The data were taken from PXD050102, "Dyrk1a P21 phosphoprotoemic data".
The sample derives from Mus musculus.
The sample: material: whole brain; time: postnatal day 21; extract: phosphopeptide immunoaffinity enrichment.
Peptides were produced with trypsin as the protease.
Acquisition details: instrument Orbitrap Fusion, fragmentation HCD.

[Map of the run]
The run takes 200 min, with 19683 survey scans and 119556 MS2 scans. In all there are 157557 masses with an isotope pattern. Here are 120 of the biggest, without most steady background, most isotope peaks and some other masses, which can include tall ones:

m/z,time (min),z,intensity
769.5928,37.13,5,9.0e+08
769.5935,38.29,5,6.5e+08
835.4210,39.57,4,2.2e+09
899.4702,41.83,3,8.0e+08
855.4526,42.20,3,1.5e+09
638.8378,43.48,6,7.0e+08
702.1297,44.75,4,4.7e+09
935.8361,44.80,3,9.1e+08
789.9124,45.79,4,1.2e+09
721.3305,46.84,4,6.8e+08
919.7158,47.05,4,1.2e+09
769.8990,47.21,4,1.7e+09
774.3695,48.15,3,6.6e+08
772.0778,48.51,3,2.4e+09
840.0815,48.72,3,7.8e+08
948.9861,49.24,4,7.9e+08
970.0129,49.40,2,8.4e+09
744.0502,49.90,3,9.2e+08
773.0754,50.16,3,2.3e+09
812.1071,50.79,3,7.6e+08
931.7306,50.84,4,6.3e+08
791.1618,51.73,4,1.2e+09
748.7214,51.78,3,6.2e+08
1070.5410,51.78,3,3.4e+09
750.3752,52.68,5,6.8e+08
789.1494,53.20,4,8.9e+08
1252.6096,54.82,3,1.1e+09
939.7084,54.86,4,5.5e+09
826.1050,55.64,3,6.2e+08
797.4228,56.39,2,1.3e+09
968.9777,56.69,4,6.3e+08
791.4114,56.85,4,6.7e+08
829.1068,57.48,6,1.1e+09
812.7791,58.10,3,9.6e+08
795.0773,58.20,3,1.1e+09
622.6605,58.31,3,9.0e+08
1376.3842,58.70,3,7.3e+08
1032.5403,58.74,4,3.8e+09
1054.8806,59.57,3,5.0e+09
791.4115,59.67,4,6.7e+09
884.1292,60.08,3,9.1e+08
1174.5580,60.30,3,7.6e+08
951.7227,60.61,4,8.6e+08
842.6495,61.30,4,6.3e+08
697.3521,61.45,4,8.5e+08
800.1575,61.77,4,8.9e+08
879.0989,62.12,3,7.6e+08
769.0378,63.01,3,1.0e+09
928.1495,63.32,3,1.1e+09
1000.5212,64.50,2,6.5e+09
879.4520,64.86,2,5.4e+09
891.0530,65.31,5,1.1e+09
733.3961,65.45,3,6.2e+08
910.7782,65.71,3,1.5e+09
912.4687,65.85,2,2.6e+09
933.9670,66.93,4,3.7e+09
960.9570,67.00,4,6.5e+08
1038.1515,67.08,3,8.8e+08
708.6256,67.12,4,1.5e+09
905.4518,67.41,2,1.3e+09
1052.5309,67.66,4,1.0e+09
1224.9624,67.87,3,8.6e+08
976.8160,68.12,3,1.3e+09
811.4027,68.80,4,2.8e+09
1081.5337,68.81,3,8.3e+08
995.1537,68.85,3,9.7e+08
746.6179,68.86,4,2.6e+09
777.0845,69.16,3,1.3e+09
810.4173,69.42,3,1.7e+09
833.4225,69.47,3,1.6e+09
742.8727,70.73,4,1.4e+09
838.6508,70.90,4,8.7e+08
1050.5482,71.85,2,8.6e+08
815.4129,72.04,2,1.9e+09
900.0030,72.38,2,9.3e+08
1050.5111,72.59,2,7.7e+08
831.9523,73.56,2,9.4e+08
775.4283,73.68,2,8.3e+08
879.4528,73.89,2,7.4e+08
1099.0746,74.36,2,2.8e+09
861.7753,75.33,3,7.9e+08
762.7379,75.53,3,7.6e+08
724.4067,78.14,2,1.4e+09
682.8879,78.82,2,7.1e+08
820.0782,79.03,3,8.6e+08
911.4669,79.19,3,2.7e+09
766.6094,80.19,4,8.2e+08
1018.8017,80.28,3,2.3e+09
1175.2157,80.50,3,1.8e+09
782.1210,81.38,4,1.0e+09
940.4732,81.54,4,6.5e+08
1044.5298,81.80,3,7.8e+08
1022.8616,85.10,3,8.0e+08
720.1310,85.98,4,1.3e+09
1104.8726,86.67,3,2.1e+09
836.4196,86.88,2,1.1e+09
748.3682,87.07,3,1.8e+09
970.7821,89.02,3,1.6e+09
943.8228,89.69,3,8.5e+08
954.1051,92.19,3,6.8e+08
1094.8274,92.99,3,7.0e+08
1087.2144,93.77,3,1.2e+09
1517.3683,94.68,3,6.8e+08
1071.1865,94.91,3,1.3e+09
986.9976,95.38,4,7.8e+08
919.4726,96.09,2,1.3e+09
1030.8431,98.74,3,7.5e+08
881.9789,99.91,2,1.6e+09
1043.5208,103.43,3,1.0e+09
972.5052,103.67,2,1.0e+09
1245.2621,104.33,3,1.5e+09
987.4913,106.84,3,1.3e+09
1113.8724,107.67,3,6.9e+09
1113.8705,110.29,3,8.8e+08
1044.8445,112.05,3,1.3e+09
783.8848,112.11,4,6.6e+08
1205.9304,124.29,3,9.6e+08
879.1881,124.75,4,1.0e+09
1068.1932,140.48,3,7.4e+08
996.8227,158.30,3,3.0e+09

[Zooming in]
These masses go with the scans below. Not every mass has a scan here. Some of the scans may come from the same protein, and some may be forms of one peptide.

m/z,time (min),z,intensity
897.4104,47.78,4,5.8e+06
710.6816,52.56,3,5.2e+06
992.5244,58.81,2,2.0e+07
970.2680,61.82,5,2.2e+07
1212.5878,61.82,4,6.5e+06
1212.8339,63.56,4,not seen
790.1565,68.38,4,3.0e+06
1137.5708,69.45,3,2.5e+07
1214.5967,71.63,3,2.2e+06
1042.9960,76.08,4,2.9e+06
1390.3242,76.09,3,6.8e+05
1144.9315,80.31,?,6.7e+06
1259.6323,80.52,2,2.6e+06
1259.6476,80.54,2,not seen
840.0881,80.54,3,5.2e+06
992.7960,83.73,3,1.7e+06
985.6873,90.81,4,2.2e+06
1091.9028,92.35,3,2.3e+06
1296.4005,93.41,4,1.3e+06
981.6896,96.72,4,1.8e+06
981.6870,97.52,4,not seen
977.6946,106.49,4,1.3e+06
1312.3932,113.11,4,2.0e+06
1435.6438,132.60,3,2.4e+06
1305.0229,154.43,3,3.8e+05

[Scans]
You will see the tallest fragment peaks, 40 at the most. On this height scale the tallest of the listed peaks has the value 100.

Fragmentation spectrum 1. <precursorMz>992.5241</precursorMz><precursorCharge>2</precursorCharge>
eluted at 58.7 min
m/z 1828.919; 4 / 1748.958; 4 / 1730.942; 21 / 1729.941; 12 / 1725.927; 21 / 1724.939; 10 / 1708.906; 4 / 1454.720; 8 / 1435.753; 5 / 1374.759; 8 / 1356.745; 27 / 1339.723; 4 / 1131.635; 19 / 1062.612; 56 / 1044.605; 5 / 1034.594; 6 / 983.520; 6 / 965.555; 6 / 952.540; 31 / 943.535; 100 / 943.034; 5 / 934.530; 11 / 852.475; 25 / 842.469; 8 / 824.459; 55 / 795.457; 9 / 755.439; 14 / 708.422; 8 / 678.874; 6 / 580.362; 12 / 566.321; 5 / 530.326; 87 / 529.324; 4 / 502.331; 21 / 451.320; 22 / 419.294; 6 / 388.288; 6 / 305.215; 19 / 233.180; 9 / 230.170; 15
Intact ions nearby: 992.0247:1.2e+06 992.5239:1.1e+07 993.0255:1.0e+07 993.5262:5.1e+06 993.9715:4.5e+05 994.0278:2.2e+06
First choice: (+304.21)-PQPQS(+79.97)PLGSQEK(+304.21)
Assignment confidence: 0.99
From: BTB/POZ domain-containing protein 8 (Btbd8, D3YUB6)
Assignments:
ion	m/z
precursor-H3PO4++	943.535
b2+	530.326
y7+	1062.612
b5-H3PO4+	824.459
y10-H3PO4+	1356.745
y5+	852.475
y1+	451.320
a2+	502.331
cleaved tag	305.215
y8-H3PO4+	1131.635
b4+	755.439
y2+	580.362
y4+	795.457
y10+	1454.720
y3+	708.422
y6+	965.555
precursor-H2O++	983.520
y10-H3PO4++	678.874
b7-H3PO4+	1034.594
y7-H2O+	1044.605
y8-H3PO4++	566.321
b11-H3PO4+	1435.753

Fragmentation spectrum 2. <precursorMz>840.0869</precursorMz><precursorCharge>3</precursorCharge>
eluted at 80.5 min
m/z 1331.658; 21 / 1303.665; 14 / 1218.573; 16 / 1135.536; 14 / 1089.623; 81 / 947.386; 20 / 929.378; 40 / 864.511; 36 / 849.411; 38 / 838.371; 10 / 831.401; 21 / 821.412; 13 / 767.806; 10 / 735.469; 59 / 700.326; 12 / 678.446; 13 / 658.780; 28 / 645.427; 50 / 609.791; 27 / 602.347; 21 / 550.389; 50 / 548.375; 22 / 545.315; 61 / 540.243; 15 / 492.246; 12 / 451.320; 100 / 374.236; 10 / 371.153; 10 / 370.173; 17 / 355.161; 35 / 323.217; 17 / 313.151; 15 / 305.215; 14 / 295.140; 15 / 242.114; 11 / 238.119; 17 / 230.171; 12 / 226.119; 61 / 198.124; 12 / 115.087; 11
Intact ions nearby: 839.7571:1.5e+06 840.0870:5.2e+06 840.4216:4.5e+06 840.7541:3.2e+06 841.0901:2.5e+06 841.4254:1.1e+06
First choice: (+304.21)-S(+79.97)LDSC(+57.02)PSQGLPQEGQVK(+304.21)
Assignment confidence: 0.99
From: BTB/POZ domain-containing protein 8 (Btbd8, D3YUB6)
Assignments:
ion	m/z
y1+	451.320
y7+	1089.623
internal PQ	226.119
y7++	545.315
y4+	735.469
y2+	550.389
b5-H2O+	929.378
b5-H3PO4+	849.411
y5+	864.511
internal PQE	355.161
b10-H3PO4+	1331.658
b3-H3PO4+	602.347
b5+	947.386
internal PSQG	370.173
b9-H3PO4+	1218.573
internal PQEGQ	540.243
internal PSQ	313.151
internal PSQ-H2O	295.140
cleaved tag	305.215
y3+	678.446
b3+	700.326
internal PQ-CO	198.124

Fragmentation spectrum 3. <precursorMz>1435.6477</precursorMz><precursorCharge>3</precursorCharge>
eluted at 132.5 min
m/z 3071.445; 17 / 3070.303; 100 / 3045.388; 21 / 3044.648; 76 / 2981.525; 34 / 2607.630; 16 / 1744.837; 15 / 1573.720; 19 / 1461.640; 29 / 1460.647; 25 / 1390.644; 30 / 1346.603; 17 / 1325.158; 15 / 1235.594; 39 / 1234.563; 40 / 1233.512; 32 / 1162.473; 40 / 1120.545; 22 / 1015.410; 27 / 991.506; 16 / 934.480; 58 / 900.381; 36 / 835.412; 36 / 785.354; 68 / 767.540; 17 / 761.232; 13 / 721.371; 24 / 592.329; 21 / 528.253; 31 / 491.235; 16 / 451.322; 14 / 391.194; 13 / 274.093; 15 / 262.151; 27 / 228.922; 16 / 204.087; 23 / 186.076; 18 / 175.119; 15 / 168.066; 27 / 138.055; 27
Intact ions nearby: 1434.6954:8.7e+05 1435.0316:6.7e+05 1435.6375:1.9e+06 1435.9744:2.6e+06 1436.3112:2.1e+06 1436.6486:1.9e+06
First choice: (+304.21)-SEAENVGENSS(+79.97)PC(+57.02)SSGTQQVQGIINLAFDDGAEHESR selected as M+1
Assignment confidence: 0.55
Also possible: (+304.21)-SEAENVGENS(+79.97)SPC(+57.02)SSGTQQVQGIINLAFDDGAEHESR selected as M+1 (0.20); (+304.21)-SEAENVGENSSPC(+57.02)S(+79.97)SGTQQVQGIINLAFDDGAEHESR selected as M+1 (0.05); (+304.21)-SEAENVGENSSPC(+57.02)SS(+79.97)GTQQVQGIINLAFDDGAEHESR selected as M+1 (0.05); other (0.15)
Too few site-determining ions to place the modification firmly.
From: BTB/POZ domain-containing protein 8 (Btbd8, D3YUB6)
Assignments, assuming the first:
ion	m/z
y28+	3070.303
y7+	785.354
b6+	934.480
y10+	1162.473
b5+	835.412
y8+	900.381
y11+	1233.512
y4+	528.253
b11-H3PO4+	1390.644
y13+ M+1	1461.640
y9+	1015.410
y2+	262.151
y13+	1460.647
b4+	721.371
b8+	1120.545
b3+	592.329
y14+	1573.720
y12+	1346.603
b7+	991.506
y1+	175.119
y3+	391.194

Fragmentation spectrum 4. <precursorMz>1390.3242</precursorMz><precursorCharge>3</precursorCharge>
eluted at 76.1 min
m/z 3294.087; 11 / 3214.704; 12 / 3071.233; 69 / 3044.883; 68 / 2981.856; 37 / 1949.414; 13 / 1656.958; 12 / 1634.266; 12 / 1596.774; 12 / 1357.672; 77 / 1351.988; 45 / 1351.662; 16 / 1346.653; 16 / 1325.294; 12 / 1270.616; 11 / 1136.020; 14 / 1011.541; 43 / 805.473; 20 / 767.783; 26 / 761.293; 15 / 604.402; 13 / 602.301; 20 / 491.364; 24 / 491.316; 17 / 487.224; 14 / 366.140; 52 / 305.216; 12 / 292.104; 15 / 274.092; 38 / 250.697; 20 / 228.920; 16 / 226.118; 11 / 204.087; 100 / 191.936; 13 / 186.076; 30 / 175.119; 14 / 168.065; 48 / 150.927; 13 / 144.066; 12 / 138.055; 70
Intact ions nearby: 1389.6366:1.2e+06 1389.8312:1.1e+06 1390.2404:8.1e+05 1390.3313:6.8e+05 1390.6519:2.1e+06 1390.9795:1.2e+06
First choice: (+304.21)-SVISNPNENLINSNPVHNSDSANTEQAYLS(+79.97)DRER
Assignment confidence: 0.25
Also possible: (+304.21)-SVISNPNENLINSNPVHNS(+79.97)DSANTEQAYLSDRER (0.10); (+304.21)-SVISNPNENLINSNPVHNSDS(+79.97)ANTEQAYLSDRER (0.10); (+304.21)-SVISNPNENLINSNPVHNSDSANT(+79.97)EQAYLSDRER (0.05); other (0.50)
Too few site-determining ions to place the modification firmly.
From: BTB/POZ domain-containing protein 8 (Btbd8, D3YUB6), if the peptide is right
Assignments, assuming the first:
ion	m/z
precursor-H3PO4+++	1357.672
b5+	805.473
b2+	491.316
y1+	175.119
y20-H3PO4++	1136.020
b3+	604.402
cleaved tag	305.216

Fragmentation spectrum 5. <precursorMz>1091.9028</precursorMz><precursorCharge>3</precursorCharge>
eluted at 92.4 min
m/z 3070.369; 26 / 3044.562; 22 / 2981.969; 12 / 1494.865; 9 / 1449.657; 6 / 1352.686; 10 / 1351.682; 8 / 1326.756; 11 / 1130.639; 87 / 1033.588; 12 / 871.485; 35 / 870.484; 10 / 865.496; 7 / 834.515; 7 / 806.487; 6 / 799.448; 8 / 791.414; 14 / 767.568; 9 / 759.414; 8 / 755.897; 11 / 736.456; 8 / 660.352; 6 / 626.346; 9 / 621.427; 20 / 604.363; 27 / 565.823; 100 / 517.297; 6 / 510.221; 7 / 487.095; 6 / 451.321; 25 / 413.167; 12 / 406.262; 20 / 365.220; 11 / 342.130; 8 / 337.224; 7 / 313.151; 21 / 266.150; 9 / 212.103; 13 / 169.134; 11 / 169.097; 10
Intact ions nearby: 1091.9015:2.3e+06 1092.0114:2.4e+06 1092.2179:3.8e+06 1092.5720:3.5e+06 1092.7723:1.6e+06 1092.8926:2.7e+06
First choice: (+304.21)-TPTPST(+79.97)PGDTQPNTPAPVPPAEDGIK(+304.21)
Assignment confidence: 0.50
Also possible: (+304.21)-TPTPS(+79.97)TPGDTQPNTPAPVPPAEDGIK(+304.21) (0.35); other (0.15)
Too few site-determining ions to place the modification firmly.
From: Chromodomain-helicase-DNA-binding protein 4 (Chd4, Q6PDQ2)
Assignments, assuming the first:
ion	m/z
y8++	565.823
y8+	1130.639
b6-H3PO4+	871.485
b3+	604.363
y1+	451.321
internal PNT	313.151
b1+	406.262
y3+	621.427
internal PN	212.103
y7+	1033.588
internal PAED	413.167
y10+	1326.756
internal PAPV	365.220
internal PA	169.097
internal PAP	266.150
y4+	736.456
y5+	865.496
internal PPAED	510.221
y7++	517.297
b11-H2O+	1449.657

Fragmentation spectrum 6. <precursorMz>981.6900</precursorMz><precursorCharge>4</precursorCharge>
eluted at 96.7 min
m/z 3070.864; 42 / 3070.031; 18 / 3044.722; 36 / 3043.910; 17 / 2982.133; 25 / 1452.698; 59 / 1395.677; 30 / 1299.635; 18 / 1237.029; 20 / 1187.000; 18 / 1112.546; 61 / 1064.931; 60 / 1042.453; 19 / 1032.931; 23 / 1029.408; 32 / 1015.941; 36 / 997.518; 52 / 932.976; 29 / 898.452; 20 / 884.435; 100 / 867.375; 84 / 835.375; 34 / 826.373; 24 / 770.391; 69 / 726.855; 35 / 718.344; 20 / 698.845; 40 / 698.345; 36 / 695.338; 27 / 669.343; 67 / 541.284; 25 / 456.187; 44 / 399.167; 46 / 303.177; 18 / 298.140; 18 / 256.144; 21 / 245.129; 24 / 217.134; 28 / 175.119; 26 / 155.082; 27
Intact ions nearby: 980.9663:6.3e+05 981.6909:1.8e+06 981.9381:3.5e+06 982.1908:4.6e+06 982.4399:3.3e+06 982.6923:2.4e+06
First choice: (+304.21)-NM(+15.99)EMSET(+79.97)PESHGTPEAPFVGPWDLNTGATHQR
Assignment confidence: 0.70
Also possible: (+304.21)-NM(+15.99)EMSETPESHGT(+79.97)PEAPFVGPWDLNTGATHQR (0.15); (+304.21)-NM(+15.99)EMSETPES(+79.97)HGTPEAPFVGPWDLNTGATHQR (0.10)
Too few site-determining ions to place the modification firmly.
From: BTB/POZ domain-containing protein 8 (Btbd8, D3YUB6)
Assignments, assuming the first:
ion	m/z
y8+	884.435
b13-H3PO4++	867.375
y7+	770.391
y6+	669.343
y10+	1112.546
b16++	1064.931
y13+	1452.698
y9+	997.518
internal PWD	399.167
internal GPWD	456.187
y12++ M+1	698.845
b16-H3PO4++	1015.941
y12++	698.345
y13++	726.855
b15++	1029.408
y12+	1395.677
internal PF-CO	217.134
internal GP	155.082
b3+	695.338
y1+	175.119
y4+	541.284
internal PF	245.129
b4+	826.373
y13-NH3++	718.344
y16++	898.452
b6+	1042.453
y2+	303.177
b18++	1187.000
internal PEA	298.140

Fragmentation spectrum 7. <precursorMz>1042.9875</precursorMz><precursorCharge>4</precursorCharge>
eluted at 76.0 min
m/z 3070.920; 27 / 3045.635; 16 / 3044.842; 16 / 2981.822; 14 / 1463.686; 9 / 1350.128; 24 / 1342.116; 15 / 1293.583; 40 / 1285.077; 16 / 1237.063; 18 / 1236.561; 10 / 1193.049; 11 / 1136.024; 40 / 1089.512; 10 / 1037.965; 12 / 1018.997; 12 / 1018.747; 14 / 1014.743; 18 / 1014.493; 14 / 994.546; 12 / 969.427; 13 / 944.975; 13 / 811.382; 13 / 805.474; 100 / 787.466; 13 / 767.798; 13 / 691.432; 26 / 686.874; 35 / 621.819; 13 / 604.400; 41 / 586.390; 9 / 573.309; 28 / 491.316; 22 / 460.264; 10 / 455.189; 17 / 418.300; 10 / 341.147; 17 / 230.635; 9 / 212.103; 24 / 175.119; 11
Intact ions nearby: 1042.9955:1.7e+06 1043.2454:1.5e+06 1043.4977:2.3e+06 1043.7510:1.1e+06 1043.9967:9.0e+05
First choice: (+304.21)-SVISNPNENLINSNPVHNSDSANTEQAYLS(+79.97)DRER
Assignment confidence: 0.45
Also possible: (+304.21)-SVISNPNENLINSNPVHNSDS(+79.97)ANTEQAYLSDRER (0.20); (+304.21)-SVISNPNENLINSNPVHNSDSANT(+79.97)EQAYLSDRER (0.20)
Too few site-determining ions to place the modification firmly.
From: BTB/POZ domain-containing protein 8 (Btbd8, D3YUB6)
Assignments, assuming the first:
ion	m/z
b5+	805.474
b3+	604.400
y23-H3PO4++	1293.583
y20-H3PO4++	1136.024
b4+	691.432
y24-H3PO4++	1350.128
internal NP	212.103
b2+	491.316
y22-H3PO4++ M+1	1237.063
internal PNE	341.147
internal NPNE	455.189
y17-H3PO4++	969.427
b5-H2O+	787.466
y14-H3PO4++	811.382
y18-H3PO4++	1037.965
y21-H3PO4++	1193.049
y1+	175.119
y22-H3PO4++	1236.561
y3+	460.264
b3-H2O+	586.390
y12-H3PO4+	1463.686
y3++	230.635

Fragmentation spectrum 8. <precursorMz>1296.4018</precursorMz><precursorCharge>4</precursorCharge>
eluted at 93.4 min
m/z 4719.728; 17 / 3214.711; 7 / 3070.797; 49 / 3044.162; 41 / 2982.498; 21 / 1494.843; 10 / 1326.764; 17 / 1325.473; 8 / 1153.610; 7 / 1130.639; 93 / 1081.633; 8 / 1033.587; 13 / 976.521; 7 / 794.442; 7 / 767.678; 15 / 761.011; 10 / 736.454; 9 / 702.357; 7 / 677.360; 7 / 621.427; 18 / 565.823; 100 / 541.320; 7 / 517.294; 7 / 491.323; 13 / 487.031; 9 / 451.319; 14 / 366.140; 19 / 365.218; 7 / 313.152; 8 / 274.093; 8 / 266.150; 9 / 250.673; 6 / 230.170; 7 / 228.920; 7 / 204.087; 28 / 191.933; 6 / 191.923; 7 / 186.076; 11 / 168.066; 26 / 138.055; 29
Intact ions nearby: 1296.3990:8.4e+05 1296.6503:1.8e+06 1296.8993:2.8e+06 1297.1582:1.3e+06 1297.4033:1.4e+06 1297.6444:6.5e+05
First choice: unassigned

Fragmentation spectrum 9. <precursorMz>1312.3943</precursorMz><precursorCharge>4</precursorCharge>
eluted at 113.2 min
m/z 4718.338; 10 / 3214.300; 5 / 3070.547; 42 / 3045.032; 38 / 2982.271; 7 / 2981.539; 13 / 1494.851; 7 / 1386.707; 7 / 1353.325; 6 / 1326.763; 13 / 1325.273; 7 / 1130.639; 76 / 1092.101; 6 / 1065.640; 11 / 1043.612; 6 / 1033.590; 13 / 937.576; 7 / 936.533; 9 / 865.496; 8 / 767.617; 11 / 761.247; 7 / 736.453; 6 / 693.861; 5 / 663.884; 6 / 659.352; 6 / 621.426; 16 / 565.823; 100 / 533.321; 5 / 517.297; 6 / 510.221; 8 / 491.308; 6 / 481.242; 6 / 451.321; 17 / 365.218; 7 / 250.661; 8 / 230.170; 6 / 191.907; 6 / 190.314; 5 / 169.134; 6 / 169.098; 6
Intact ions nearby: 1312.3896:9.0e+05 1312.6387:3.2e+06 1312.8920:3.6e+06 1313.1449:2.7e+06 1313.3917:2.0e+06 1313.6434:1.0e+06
First choice: (+304.21)-K(+304.21)MS(+79.97)QPGS(+79.97)PS(+79.97)PK(+304.21)TPTPSTPGDTQPNT(+79.97)PAPVPPAEDGIK(+304.21)
Assignment confidence: 0.10
Also possible: (+304.21)-K(+304.21)MS(+79.97)QPGS(+79.97)PS(+79.97)PK(+304.21)TPTPST(+79.97)PGDTQPNTPAPVPPAEDGIK(+304.21) (0.10); (+304.21)-K(+304.21)MS(+79.97)QPGS(+79.97)PS(+79.97)PK(+304.21)TPT(+79.97)PSTPGDTQPNTPAPVPPAEDGIK(+304.21) (0.10); (+304.21)-K(+304.21)MS(+79.97)QPGS(+79.97)PS(+79.97)PK(+304.21)T(+79.97)PTPSTPGDTQPNTPAPVPPAEDGIK(+304.21) (0.10); other (0.60)
Too few site-determining ions to place the modification firmly.
From: Chromodomain-helicase-DNA-binding protein 4 (Chd4, Q6PDQ2), if the peptide is right
Assignments, assuming the first:
ion	m/z
y8++	565.823
y8+	1130.639
y1+	451.321
y3+	621.426
y10+	1326.763
y7+	1033.590
b4-H3PO4+	1065.640
y6+	936.533
internal PPAED	510.221
y5+	865.496
y12+	1494.851
b7-H3PO4+	1386.707
b3-H3PO4+	937.576
internal PAPV	365.218
internal PA	169.098
y7++	517.297
y10++	663.884
y4+	736.453
b6++	659.352
b4-H3PO4++	533.321
b7-H3PO4++	693.861

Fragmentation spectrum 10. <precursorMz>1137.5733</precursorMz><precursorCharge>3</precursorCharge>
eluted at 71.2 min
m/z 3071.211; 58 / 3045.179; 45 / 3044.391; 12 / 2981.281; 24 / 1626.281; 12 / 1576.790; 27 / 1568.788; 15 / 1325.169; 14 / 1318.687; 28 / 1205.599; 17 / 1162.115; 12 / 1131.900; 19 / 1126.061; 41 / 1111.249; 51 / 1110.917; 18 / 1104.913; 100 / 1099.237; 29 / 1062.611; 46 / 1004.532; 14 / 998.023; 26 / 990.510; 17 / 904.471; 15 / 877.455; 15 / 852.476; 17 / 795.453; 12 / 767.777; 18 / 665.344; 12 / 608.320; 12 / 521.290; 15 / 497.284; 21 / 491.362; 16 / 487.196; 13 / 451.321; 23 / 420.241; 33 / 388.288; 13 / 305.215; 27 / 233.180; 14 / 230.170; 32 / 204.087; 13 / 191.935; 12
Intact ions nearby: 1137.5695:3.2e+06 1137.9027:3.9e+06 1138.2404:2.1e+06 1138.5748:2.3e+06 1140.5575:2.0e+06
Against scan 1, the neutral mass is about 1426.66 Da heavier. Recurring here: that scan's y1+, y4+, y5+ and y7+.
First choice: (+304.21)-DTSGPEVSQIPC(+57.02)RPQPQS(+79.97)PLGSQEK(+304.21)
Assignment confidence: 0.99
From: BTB/POZ domain-containing protein 8 (Btbd8, D3YUB6)
Assignments:
ion	m/z
precursor-H3PO4+++	1104.913
y7+	1062.611
b18-H3PO4++	1126.061
b1+	420.241
b10+	1318.687
cleaved tag	305.215
y15-H3PO4++	998.023
y1+	451.321
precursor-NH3+++	1131.900
b7+	990.510
y5+	852.476
b9+	1205.599
b2+	521.290
y20++	1325.169
b4+	665.344
y18-H3PO4++	1162.115
y4+	795.453
b3+	608.320

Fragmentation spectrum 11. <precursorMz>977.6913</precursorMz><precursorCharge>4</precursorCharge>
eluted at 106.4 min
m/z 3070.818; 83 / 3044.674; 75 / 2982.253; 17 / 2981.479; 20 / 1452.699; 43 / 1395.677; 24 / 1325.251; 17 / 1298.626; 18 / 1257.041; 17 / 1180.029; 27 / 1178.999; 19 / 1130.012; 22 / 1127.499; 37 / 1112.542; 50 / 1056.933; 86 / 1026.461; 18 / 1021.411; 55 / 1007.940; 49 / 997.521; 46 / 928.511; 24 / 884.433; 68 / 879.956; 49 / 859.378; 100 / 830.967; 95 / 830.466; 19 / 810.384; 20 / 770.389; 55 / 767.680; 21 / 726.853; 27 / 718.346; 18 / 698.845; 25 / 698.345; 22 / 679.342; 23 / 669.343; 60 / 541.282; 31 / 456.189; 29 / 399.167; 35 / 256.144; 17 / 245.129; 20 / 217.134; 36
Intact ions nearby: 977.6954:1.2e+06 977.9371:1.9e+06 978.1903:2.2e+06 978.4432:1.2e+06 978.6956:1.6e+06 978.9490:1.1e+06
First choice: (+304.21)-NMEMSETPESHGT(+79.97)PEAPFVGPWDLNTGATHQR
Assignment confidence: 0.60
Also possible: (+304.21)-NMEMSETPES(+79.97)HGTPEAPFVGPWDLNTGATHQR (0.30)
Too few site-determining ions to place the modification firmly.
From: BTB/POZ domain-containing protein 8 (Btbd8, D3YUB6)
Assignments, assuming the first:
ion	m/z
b13-H3PO4++	859.378
b16++	1056.933
y8+	884.433
y6+	669.343
b15++	1021.411
y7+	770.389
y10+	1112.542
b16-H3PO4++	1007.940
y9+	997.521
y13+	1452.699
b7+	1127.499
internal PF-CO	217.134
internal PWD	399.167
y4+	541.282
internal GPWD	456.189
y13++	726.853
y12++ M+1	698.845
y12+	1395.677
b3+	679.342
y12++	698.345
b18-H3PO4++	1130.012
internal PF	245.129
b4+	810.384
b18++	1178.999
y13-NH3++	718.346
y11+	1298.626
b6+	1026.461
b20++	1257.041

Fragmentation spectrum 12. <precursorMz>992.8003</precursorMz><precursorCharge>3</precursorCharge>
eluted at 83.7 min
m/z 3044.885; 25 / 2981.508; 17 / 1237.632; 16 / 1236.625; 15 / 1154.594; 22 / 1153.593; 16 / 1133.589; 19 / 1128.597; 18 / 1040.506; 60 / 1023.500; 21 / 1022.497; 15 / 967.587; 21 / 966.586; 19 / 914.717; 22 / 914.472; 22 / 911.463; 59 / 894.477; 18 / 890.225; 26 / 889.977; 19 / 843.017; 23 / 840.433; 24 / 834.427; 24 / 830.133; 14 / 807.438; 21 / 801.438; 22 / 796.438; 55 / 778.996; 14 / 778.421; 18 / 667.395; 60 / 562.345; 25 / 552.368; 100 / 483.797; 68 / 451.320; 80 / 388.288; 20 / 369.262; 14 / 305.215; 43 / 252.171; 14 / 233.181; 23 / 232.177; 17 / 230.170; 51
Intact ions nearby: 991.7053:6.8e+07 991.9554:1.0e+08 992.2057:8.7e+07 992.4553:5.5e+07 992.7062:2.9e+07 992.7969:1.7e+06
First choice: no peptide assigned

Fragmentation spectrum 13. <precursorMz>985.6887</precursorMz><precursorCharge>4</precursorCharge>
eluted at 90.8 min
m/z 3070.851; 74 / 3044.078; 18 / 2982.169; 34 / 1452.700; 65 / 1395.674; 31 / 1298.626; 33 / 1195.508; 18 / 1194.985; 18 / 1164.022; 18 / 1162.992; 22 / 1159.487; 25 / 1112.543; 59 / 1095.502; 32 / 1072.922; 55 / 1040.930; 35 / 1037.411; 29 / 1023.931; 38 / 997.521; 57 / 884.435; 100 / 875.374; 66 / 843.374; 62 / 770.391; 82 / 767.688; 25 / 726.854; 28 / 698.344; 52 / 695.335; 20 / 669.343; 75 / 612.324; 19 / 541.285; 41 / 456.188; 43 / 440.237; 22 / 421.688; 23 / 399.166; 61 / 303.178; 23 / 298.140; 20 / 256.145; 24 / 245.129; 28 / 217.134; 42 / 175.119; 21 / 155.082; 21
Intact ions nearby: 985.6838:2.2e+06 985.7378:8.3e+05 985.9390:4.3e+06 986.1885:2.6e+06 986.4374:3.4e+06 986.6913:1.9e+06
First choice: (+304.21)-NM(+15.99)EM(+15.99)SETPESHGT(+79.97)PEAPFVGPWDLNTGATHQR
Assignment confidence: 0.55
Also possible: (+304.21)-NM(+15.99)EM(+15.99)SETPES(+79.97)HGTPEAPFVGPWDLNTGATHQR (0.30); (+304.21)-NM(+15.99)EM(+15.99)SET(+79.97)PESHGTPEAPFVGPWDLNTGATHQR (0.10); (+304.21)-NM(+15.99)EM(+15.99)S(+79.97)ETPESHGTPEAPFVGPWDLNTGATHQR (0.05)
Too few site-determining ions to place the modification firmly.
From: BTB/POZ domain-containing protein 8 (Btbd8, D3YUB6)
Assignments, assuming the first:
ion	m/z
y8+	884.435
y7+	770.391
y6+	669.343
b13-H3PO4++	875.374
y13+	1452.700
internal PWD	399.166
y10+	1112.543
y9+	997.521
b16++	1072.922
y12++	698.344
internal GPWD	456.188
internal PF-CO	217.134
y4+	541.285
b16-H3PO4++	1023.931
y11+	1298.626
b7-CH4SO+	1095.502
y12+	1395.674
b15++	1037.411
internal PF	245.129
y13++	726.854
b7+	1159.487
y2+	303.178
y3+	440.237
y1+	175.119
internal GP	155.082
internal PEA	298.140
b3+	695.335
y5+	612.324
b18++	1194.985

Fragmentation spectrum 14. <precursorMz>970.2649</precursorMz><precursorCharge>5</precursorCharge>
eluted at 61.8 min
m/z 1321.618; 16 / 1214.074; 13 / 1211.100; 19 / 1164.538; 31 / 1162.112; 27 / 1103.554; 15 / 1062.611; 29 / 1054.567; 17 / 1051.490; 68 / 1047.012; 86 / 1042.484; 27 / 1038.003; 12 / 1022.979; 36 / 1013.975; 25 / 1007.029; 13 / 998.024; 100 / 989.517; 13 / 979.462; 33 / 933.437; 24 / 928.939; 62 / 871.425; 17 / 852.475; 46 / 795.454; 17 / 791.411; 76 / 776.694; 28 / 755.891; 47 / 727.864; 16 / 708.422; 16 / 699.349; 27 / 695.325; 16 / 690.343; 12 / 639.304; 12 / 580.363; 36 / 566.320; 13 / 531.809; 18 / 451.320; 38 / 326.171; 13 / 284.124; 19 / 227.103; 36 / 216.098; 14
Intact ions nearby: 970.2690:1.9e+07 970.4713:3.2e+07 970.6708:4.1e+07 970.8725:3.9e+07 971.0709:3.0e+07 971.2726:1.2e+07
Against scan 10, the neutral mass is about 1436.59 Da heavier. The peaks in common include that scan's y1+, y4+, y5+ and y7+.
First choice: (+304.21)-QRPHESPC(+57.02)TLAC(+57.02)DTSGPEVSQIPC(+57.02)RPQPQS(+79.97)PLGSQEK(+304.21)
Assignment confidence: 0.98
From: BTB/POZ domain-containing protein 8 (Btbd8, D3YUB6)
Assignments:
ion	m/z
y15-H3PO4++	998.024
y15++	1047.012
b11++	791.411
b16++	1051.490
b13++	928.939
b10++	755.891
y5+	852.475
y1+	451.320
b15++	1022.979
y2+	580.363
internal PE	227.103
b14++	979.462
b18++	1164.538
y7+	1062.611
b18+++	776.694
b9++	699.349
y18-H3PO4++	1162.112
b16-H2O++	1042.484
b15-H2O++	1013.975
internal GPE	284.124
y18++	1211.100
y7++	531.809
y4+	795.454
y16-H3PO4++	1054.567
b12++	871.425
y10++	727.864
y3+	708.422
b21++	1321.618
y16++	1103.554
internal SQ	216.098
b19++	1214.074
y8-H3PO4++	566.320
internal PEV	326.171
internal PC(+57.02)RPQ	639.304
y15-H2O++	1038.003
b9-H2O++	690.343

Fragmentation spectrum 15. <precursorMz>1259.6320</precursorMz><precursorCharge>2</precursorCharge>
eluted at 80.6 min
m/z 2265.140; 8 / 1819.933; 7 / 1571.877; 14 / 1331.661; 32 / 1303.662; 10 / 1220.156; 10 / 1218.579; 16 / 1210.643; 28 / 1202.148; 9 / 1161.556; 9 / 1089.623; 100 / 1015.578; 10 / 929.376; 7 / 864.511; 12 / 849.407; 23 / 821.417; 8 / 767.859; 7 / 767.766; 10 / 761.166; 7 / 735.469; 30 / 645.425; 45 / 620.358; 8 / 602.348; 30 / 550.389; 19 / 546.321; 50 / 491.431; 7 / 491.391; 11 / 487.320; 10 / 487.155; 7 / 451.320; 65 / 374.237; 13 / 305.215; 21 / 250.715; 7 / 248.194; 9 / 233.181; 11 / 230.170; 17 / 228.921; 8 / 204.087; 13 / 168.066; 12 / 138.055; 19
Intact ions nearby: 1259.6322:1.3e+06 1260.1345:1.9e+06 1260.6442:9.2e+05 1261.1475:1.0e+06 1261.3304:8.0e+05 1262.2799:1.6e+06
Same neutral mass as scan 2, in a different charge state and at about the same time. Shared peaks include scan 2's y1+, y2+, y4+, y5+ and y7+.
First choice: (+304.21)-S(+79.97)LDSC(+57.02)PSQGLPQEGQVK(+304.21)
Assignment confidence: 0.98
From: BTB/POZ domain-containing protein 8 (Btbd8, D3YUB6)
Assignments:
ion	m/z
y7+	1089.623
y1+	451.320
b10-H3PO4+	1331.661
y4+	735.469
b3-H3PO4+	602.348
precursor-H3PO4++	1210.643
b5-H3PO4+	849.407
cleaved tag	305.215
y2+	550.389
b9-H3PO4+	1218.579
y12+	1571.877
y5+	864.511
b2-H3PO4+	487.320
b8-H3PO4+	1161.556
b5-H2O+	929.376

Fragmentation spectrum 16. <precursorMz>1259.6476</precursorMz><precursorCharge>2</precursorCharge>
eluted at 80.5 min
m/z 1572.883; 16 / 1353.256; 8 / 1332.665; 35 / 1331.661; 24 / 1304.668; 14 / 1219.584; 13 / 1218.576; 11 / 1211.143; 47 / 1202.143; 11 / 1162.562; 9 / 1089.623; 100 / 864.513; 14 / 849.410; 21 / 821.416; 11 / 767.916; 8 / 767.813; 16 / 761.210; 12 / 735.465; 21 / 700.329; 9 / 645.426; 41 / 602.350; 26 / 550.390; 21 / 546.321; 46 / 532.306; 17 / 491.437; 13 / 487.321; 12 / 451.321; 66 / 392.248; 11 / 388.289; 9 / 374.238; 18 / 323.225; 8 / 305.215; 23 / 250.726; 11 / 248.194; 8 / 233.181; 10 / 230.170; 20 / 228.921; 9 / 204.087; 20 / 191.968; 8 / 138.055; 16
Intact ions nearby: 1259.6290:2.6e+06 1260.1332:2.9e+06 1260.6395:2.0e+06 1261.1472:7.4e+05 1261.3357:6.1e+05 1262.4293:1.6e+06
The same precursor as scan 15 and at about the same time. Shared peaks include that scan's y1+, y2+, y4+, y5+ and y7+.
First choice: (+304.21)-S(+79.97)LDSC(+57.02)PSQGLPQEGQVK(+304.21)
Assignment confidence: 0.90
From: BTB/POZ domain-containing protein 8 (Btbd8, D3YUB6)
Assignments:
ion	m/z
y7+	1089.623
y1+	451.321
b10-H3PO4+ M+1	1332.665
b3-H3PO4+	602.350
b10-H3PO4+	1331.661
cleaved tag	305.215
y4+	735.465
b5-H3PO4+	849.410
y2+	550.390
y5+	864.513
b9-H3PO4+ M+1	1219.584
b2-H3PO4+	487.321
b9-H3PO4+	1218.576
b3+	700.329

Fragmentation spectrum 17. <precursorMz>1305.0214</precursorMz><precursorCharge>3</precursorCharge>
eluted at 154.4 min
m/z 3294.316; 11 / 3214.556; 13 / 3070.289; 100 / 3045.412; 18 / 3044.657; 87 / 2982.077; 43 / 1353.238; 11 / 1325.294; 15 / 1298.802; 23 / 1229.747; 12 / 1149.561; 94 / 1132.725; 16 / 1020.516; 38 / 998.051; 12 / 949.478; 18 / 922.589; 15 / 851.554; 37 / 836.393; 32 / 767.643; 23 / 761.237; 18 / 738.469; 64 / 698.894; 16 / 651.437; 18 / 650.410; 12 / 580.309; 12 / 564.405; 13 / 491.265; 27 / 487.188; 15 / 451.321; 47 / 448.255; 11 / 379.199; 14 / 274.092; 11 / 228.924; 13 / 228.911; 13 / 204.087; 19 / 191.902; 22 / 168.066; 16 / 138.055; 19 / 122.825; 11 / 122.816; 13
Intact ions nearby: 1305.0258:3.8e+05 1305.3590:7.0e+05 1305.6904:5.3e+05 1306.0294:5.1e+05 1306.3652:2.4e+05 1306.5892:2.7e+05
First choice: (+304.21)-SEAEDLAEPLSSTEGVPTLSQAPS(+79.97)PLAISSIK(+304.21)
Assignment confidence: 0.90
From: Nuclear factor related to kappa-B-binding protein (Nfrkb, Q6PIJ4)
Assignments:
ion	m/z
b8+	1149.561
y4+	738.469
y1+	451.321
b7+	1020.516
y5+	851.554
b5+	836.393
y10-H3PO4+	1298.802
b6+	949.478
y3+	651.437
y8+	1132.725
y10++	698.894
y6+	922.589
y2+	564.405

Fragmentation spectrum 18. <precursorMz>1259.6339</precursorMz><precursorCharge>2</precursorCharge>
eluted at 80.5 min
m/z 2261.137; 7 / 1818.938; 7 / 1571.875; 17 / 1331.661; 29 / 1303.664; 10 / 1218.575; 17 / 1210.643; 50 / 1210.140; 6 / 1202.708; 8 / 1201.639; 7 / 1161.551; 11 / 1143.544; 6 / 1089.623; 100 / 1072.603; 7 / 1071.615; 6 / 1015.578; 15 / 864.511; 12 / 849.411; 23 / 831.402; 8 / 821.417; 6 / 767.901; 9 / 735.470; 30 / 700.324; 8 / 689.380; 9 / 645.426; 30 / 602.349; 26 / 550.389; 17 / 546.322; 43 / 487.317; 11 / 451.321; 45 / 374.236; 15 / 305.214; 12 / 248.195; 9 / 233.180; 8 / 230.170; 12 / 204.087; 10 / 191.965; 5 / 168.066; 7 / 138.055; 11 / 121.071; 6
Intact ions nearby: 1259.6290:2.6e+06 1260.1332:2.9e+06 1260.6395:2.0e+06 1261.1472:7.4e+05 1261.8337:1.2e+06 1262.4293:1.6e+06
Same precursor as scan 15 and at about the same time. Shared peaks include that scan's y1+, y2+, y4+, y5+, y7+ and y12+.
First choice: (+304.21)-S(+79.97)LDSC(+57.02)PSQGLPQEGQVK(+304.21)
Assignment confidence: 0.99
From: BTB/POZ domain-containing protein 8 (Btbd8, D3YUB6)
Assignments:
ion	m/z
y7+	1089.623
precursor-H3PO4++	1210.643
y1+	451.321
y4+	735.470
b10-H3PO4+	1331.661
b3-H3PO4+	602.349
b5-H3PO4+	849.411
y2+	550.389
b9-H3PO4+	1218.575
y12+	1571.875
cleaved tag	305.214
y5+	864.511
b2-H3PO4+	487.317
b8-H3PO4+	1161.551
b4-H3PO4+	689.380
y8+	1202.708
b3+	700.324
y7-NH3+	1072.603
y14+	1818.938
y7-H2O+	1071.615

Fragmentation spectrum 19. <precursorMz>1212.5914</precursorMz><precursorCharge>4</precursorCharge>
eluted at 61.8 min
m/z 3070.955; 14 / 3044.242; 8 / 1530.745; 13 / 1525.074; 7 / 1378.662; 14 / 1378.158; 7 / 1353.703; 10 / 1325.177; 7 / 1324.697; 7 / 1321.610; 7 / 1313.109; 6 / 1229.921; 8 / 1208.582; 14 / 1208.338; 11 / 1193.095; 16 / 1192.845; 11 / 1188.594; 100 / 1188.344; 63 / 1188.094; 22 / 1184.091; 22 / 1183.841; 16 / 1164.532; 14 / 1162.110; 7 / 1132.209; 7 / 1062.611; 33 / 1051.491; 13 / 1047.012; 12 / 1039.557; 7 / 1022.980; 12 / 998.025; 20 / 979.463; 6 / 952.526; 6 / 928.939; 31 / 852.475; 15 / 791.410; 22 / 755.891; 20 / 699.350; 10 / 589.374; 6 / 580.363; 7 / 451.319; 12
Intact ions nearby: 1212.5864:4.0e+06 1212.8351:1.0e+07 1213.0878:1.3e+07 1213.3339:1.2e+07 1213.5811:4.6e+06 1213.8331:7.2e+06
The same neutral mass as scan 14, in a different charge state and at about the same time. Shared peaks include scan 14's b16++, b18++, b21++, y1+, y2+, y5+, y7+ and y15++.
First choice: (+304.21)-QRPHESPC(+57.02)TLAC(+57.02)DTSGPEVSQIPC(+57.02)RPQPQS(+79.97)PLGSQEK(+304.21)
Assignment confidence: 0.99
From: BTB/POZ domain-containing protein 8 (Btbd8, D3YUB6)
Assignments:
ion	m/z
precursor-H3PO4++++ M+2	1188.594
precursor-H3PO4++++ M+1	1188.344
y7+	1062.611
b13++	928.939
precursor-H3PO4++++	1188.094
b11++	791.410
y15-H3PO4++	998.025
b10++	755.891
y5+	852.475
precursor-NH3++++ M+1	1208.582
b22++ M+1	1378.662
b18++	1164.532
b16++	1051.491
y15++	1047.012
b15++	1022.980
y1+	451.319
precursor-NH3++++	1208.338
b9++	699.350
b6+	1039.557
y18-H3PO4++	1162.110
b21++	1321.610
b22++	1378.158
y2+	580.363
y21-H3PO4++	1324.697
b5+	952.526
b14++	979.463
b2+	589.374
b21-NH3++	1313.109

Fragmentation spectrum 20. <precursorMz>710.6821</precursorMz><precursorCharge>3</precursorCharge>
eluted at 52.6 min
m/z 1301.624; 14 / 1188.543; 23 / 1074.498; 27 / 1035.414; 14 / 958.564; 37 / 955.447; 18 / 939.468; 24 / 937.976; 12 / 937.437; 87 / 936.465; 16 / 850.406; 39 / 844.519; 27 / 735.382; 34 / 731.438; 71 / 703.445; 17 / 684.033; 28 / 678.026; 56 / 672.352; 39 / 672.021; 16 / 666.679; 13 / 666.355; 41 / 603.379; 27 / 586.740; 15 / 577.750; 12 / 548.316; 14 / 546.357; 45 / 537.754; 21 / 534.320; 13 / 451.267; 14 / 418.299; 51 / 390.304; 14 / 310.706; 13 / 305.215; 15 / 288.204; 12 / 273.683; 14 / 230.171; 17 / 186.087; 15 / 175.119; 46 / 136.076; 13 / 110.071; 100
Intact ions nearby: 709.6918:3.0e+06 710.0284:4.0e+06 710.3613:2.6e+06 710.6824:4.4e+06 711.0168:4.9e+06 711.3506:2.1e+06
First choice: (+304.21)-IQGQLNHSDS(+79.97)SQYIR
Assignment confidence: 0.95
From: Ecotropic viral integration site 5 like (Evi5l, H3BKQ3)
Assignments:
ion	m/z
immonium H	110.071
y8-H3PO4+	937.437
b4+	731.438
precursor-H3PO4+++	678.026
b1+	418.299
y1+	175.119
b2+	546.357
y5+	666.355
y7-H3PO4+	850.406
b6+	958.564
y6-H3PO4+	735.382
y9-H3PO4+	1074.498
b3+	603.379
b5+	844.519
y10-H3PO4+	1188.543
y9-H3PO4++	537.754
a4+	703.445
internal QG	186.087
y9++	586.740
cleaved tag	305.215
y8+	1035.414
y3+	451.267
b7++	548.316
a1+	390.304
y11-H3PO4+	1301.624
immonium Y	136.076
y2+	288.204

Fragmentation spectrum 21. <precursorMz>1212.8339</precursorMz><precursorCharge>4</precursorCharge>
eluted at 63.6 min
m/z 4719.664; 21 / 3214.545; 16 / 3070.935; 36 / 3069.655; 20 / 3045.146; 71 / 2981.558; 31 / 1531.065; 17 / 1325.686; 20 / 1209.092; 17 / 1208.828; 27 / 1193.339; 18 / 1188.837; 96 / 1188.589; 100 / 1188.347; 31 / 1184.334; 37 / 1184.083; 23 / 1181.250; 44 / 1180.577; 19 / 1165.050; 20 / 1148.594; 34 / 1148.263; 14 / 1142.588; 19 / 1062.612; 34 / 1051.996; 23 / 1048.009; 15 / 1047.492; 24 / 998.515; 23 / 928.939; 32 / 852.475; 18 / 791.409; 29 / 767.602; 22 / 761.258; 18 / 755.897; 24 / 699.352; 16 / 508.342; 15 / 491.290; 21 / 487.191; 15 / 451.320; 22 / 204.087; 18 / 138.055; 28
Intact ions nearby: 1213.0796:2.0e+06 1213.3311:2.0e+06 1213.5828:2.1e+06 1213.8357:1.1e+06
First choice: (+304.21)-QRPHESPC(+57.02)TLAC(+57.02)DTSGPEVSQIPC(+57.02)RPQPQS(+79.97)PLGSQEK(+304.21) selected as M+1
Assignment confidence: 0.20
Also possible: (+304.21)-QRPHESPC(+57.02)TLAC(+57.02)DTSGPEVSQIPC(+57.02)RPQPQ(+0.98)S(+79.97)PLGSQEK(+304.21) (0.15); (+304.21)-QRPHESPC(+57.02)TLAC(+57.02)DTSGPEVSQIPC(+57.02)RPQ(+0.98)PQS(+79.97)PLGSQEK(+304.21) (0.15); other (0.50)
Either deamidation, or the instrument picked a heavier isotope.
From: BTB/POZ domain-containing protein 8 (Btbd8, D3YUB6), if the peptide is right
Assignments, assuming the first:
ion	m/z
y7+	1062.612
b13++	928.939
b11++	791.409
b10++	755.897
y1+	451.320
y5+	852.475
b9++	699.352

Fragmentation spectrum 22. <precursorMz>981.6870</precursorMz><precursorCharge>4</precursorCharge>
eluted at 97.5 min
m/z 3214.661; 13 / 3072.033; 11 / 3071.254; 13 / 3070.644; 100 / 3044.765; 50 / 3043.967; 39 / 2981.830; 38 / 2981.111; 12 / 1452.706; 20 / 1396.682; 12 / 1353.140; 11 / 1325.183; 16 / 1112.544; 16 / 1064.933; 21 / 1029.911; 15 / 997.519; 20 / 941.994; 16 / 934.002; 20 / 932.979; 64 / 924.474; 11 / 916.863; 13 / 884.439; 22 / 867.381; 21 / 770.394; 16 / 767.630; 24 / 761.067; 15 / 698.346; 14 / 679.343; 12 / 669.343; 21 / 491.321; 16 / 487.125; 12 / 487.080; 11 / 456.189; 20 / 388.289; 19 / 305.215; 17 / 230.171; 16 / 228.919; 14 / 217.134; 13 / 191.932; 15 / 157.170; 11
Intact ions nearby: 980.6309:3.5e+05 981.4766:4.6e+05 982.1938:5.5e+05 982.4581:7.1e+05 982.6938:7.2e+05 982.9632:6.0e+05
First choice: (+304.21)-NMEM(+15.99)SET(+79.97)PESHGTPEAPFVGPWDLNTGATHQR
Assignment confidence: 0.40
Also possible: (+304.21)-NMEM(+15.99)S(+79.97)ETPESHGTPEAPFVGPWDLNTGATHQR (0.25); (+304.21)-NMEM(+15.99)SETPESHGT(+79.97)PEAPFVGPWDLNTGATHQR (0.15); (+304.21)-NMEM(+15.99)SETPES(+79.97)HGTPEAPFVGPWDLNTGATHQR (0.05)
Too few site-determining ions to place the modification firmly.
From: BTB/POZ domain-containing protein 8 (Btbd8, D3YUB6)
Assignments, assuming the first:
ion	m/z
y8+	884.439
y6+	669.343
b13-H3PO4++	867.381
b16++	1064.933
y13+	1452.706
internal GPWD	456.189
y9+	997.519
cleaved tag	305.215
y7+	770.394
y10+	1112.544
y12++	698.346
b3+	679.343

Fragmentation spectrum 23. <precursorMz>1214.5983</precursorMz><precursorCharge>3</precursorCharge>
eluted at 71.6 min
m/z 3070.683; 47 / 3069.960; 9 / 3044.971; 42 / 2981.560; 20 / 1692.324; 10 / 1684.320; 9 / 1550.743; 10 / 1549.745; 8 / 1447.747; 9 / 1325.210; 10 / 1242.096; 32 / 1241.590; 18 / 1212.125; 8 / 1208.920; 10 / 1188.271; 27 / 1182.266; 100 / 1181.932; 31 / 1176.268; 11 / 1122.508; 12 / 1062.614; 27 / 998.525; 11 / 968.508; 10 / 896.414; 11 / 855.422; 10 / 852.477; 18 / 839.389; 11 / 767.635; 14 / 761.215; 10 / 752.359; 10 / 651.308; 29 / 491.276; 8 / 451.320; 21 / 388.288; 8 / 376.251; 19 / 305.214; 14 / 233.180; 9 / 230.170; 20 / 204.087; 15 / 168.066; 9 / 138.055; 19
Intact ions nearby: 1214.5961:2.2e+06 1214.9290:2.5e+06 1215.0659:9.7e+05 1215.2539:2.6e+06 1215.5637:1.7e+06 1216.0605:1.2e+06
Relative to scan 10, the neutral mass is about 231.07 Da heavier. Shared peaks include that scan's y1+, y5+ and y7+. Moved by the same mass: scan 10's b1+ to 651.308 (b3+ here), b2+ to 752.359 (b4+ here), b3+ to 839.389 (b5+ here), b4+ to 896.414 (b6+ here), b10+ to 1549.745 (b12+ here).
First choice: (+304.21)-AC(+57.02)DTSGPEVSQIPC(+57.02)RPQPQS(+79.97)PLGSQEK(+304.21)
Assignment confidence: 0.90
From: BTB/POZ domain-containing protein 8 (Btbd8, D3YUB6)
Assignments:
ion	m/z
precursor-H3PO4+++ M+1	1182.266
b20-H3PO4++ M+1	1242.096
precursor-H3PO4+++	1181.932
b3+	651.308
y7+	1062.614
y1+	451.320
b1+	376.251
y5+	852.477
b20-H3PO4++	1241.590
cleaved tag	305.214
b8+	1122.508
b6+	896.414
b5+	839.389
b4+	752.359
b12+ M+1	1550.743
precursor-NH3+++	1208.920
b12+	1549.745

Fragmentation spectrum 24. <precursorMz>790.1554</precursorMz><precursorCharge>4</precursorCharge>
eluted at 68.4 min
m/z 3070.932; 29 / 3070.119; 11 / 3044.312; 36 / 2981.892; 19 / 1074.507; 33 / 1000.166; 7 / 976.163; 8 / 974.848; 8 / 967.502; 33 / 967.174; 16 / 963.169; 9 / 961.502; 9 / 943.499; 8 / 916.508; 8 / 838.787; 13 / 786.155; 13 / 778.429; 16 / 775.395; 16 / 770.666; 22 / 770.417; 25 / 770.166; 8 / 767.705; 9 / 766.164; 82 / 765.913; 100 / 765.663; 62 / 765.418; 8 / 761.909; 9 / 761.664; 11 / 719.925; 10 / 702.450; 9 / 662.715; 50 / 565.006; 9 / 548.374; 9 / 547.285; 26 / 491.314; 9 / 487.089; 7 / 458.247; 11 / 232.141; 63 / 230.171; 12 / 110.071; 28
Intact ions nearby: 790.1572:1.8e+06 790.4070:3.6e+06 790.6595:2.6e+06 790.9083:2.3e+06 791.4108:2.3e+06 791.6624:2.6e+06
First choice: (+304.21)-TK(+304.21)TEQELPRPQS(+79.97)PSDLDSLDGR
Assignment confidence: 0.55
Also possible: other (0.45)
From: Atrophin-1 (Atn1, O35126), if the peptide is right
Assignments:
ion	m/z
precursor-H3PO4++++ M+1	765.913
precursor-H3PO4++++ M+2	766.164
y2+	232.141
precursor-H3PO4++++	765.663
y10+	1074.507
y5+	547.285
y7+	775.395
b7++	719.925
b20+++	976.163

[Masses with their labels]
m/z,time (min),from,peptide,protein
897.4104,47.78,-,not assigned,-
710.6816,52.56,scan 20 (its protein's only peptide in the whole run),(+304.21)-IQGQLNHSDS(+79.97)SQYIR,Evi5l (rests on one peptide)
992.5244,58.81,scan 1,(+304.21)-PQPQS(+79.97)PLGSQEK(+304.21),Btbd8
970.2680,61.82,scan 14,(+304.21)-QRPHESPC(+57.02)TLAC(+57.02)DTSGPEVSQIPC(+57.02)RPQPQS(+79.97)PLGSQEK(+304.21),Btbd8
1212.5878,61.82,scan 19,(+304.21)-QRPHESPC(+57.02)TLAC(+57.02)DTSGPEVSQIPC(+57.02)RPQPQS(+79.97)PLGSQEK(+304.21),Btbd8
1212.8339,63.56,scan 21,(+304.21)-QRPHESPC(+57.02)TLAC(+57.02)DTSGPEVSQIPC(+57.02)RPQPQS(+79.97)PLGSQEK(+304.21) selected as M+1 (only a guess),"Btbd8, if the peptide is right"
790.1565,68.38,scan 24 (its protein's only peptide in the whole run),(+304.21)-TK(+304.21)TEQELPRPQS(+79.97)PSDLDSLDGR (uncertain),"Atn1, if the peptide is right (rests on one peptide)"
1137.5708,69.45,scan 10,(+304.21)-DTSGPEVSQIPC(+57.02)RPQPQS(+79.97)PLGSQEK(+304.21),Btbd8
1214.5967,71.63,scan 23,(+304.21)-AC(+57.02)DTSGPEVSQIPC(+57.02)RPQPQS(+79.97)PLGSQEK(+304.21),Btbd8
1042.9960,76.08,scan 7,(+304.21)-SVISNPNENLINSNPVHNSDSANTEQAYLS(+79.97)DRER (site uncertain),Btbd8
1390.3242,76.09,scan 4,(+304.21)-SVISNPNENLINSNPVHNSDSANTEQAYLS(+79.97)DRER (only a guess),"Btbd8, if the peptide is right"
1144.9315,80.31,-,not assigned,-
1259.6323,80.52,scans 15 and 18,(+304.21)-S(+79.97)LDSC(+57.02)PSQGLPQEGQVK(+304.21),Btbd8
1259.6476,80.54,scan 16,(+304.21)-S(+79.97)LDSC(+57.02)PSQGLPQEGQVK(+304.21),Btbd8
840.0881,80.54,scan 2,(+304.21)-S(+79.97)LDSC(+57.02)PSQGLPQEGQVK(+304.21),Btbd8
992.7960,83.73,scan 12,not assigned,-
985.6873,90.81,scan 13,(+304.21)-NM(+15.99)EM(+15.99)SETPESHGT(+79.97)PEAPFVGPWDLNTGATHQR (site uncertain),Btbd8
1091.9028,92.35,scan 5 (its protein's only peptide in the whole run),(+304.21)-TPTPST(+79.97)PGDTQPNTPAPVPPAEDGIK(+304.21) (site uncertain),Chd4 (rests on one peptide)
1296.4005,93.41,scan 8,not assigned,-
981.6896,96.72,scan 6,(+304.21)-NM(+15.99)EMSET(+79.97)PESHGTPEAPFVGPWDLNTGATHQR (site uncertain),Btbd8
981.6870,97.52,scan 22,(+304.21)-NMEM(+15.99)SET(+79.97)PESHGTPEAPFVGPWDLNTGATHQR (site uncertain),Btbd8
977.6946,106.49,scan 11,(+304.21)-NMEMSETPESHGT(+79.97)PEAPFVGPWDLNTGATHQR (site uncertain),Btbd8
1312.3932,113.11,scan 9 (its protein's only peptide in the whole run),(+304.21)-K(+304.21)MS(+79.97)QPGS(+79.97)PS(+79.97)PK(+304.21)TPTPSTPGDTQPNT(+79.97)PAPVPPAEDGIK(+304.21) (only a guess),"Chd4, if the peptide is right (rests on one peptide)"
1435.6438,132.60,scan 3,(+304.21)-SEAENVGENSS(+79.97)PC(+57.02)SSGTQQVQGIINLAFDDGAEHESR selected as M+1 (site uncertain),Btbd8
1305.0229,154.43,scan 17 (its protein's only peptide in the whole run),(+304.21)-SEAEDLAEPLSSTEGVPTLSQAPS(+79.97)PLAISSIK(+304.21),Nfrkb (rests on one peptide)

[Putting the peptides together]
- Scans 1, 2, 3, 6, 7, 10, 11, 13, 14, 15, 16, 18, 19, 22 and 23: 8 peptides of BTB/POZ domain-containing protein 8 (Btbd8, D3YUB6). These scans cover residues 964-1000, 1056-1089, 1174-1205, 1349-1385 and 1563-1579 of its 1751 residues. Scans 4 and 21 may belong here too.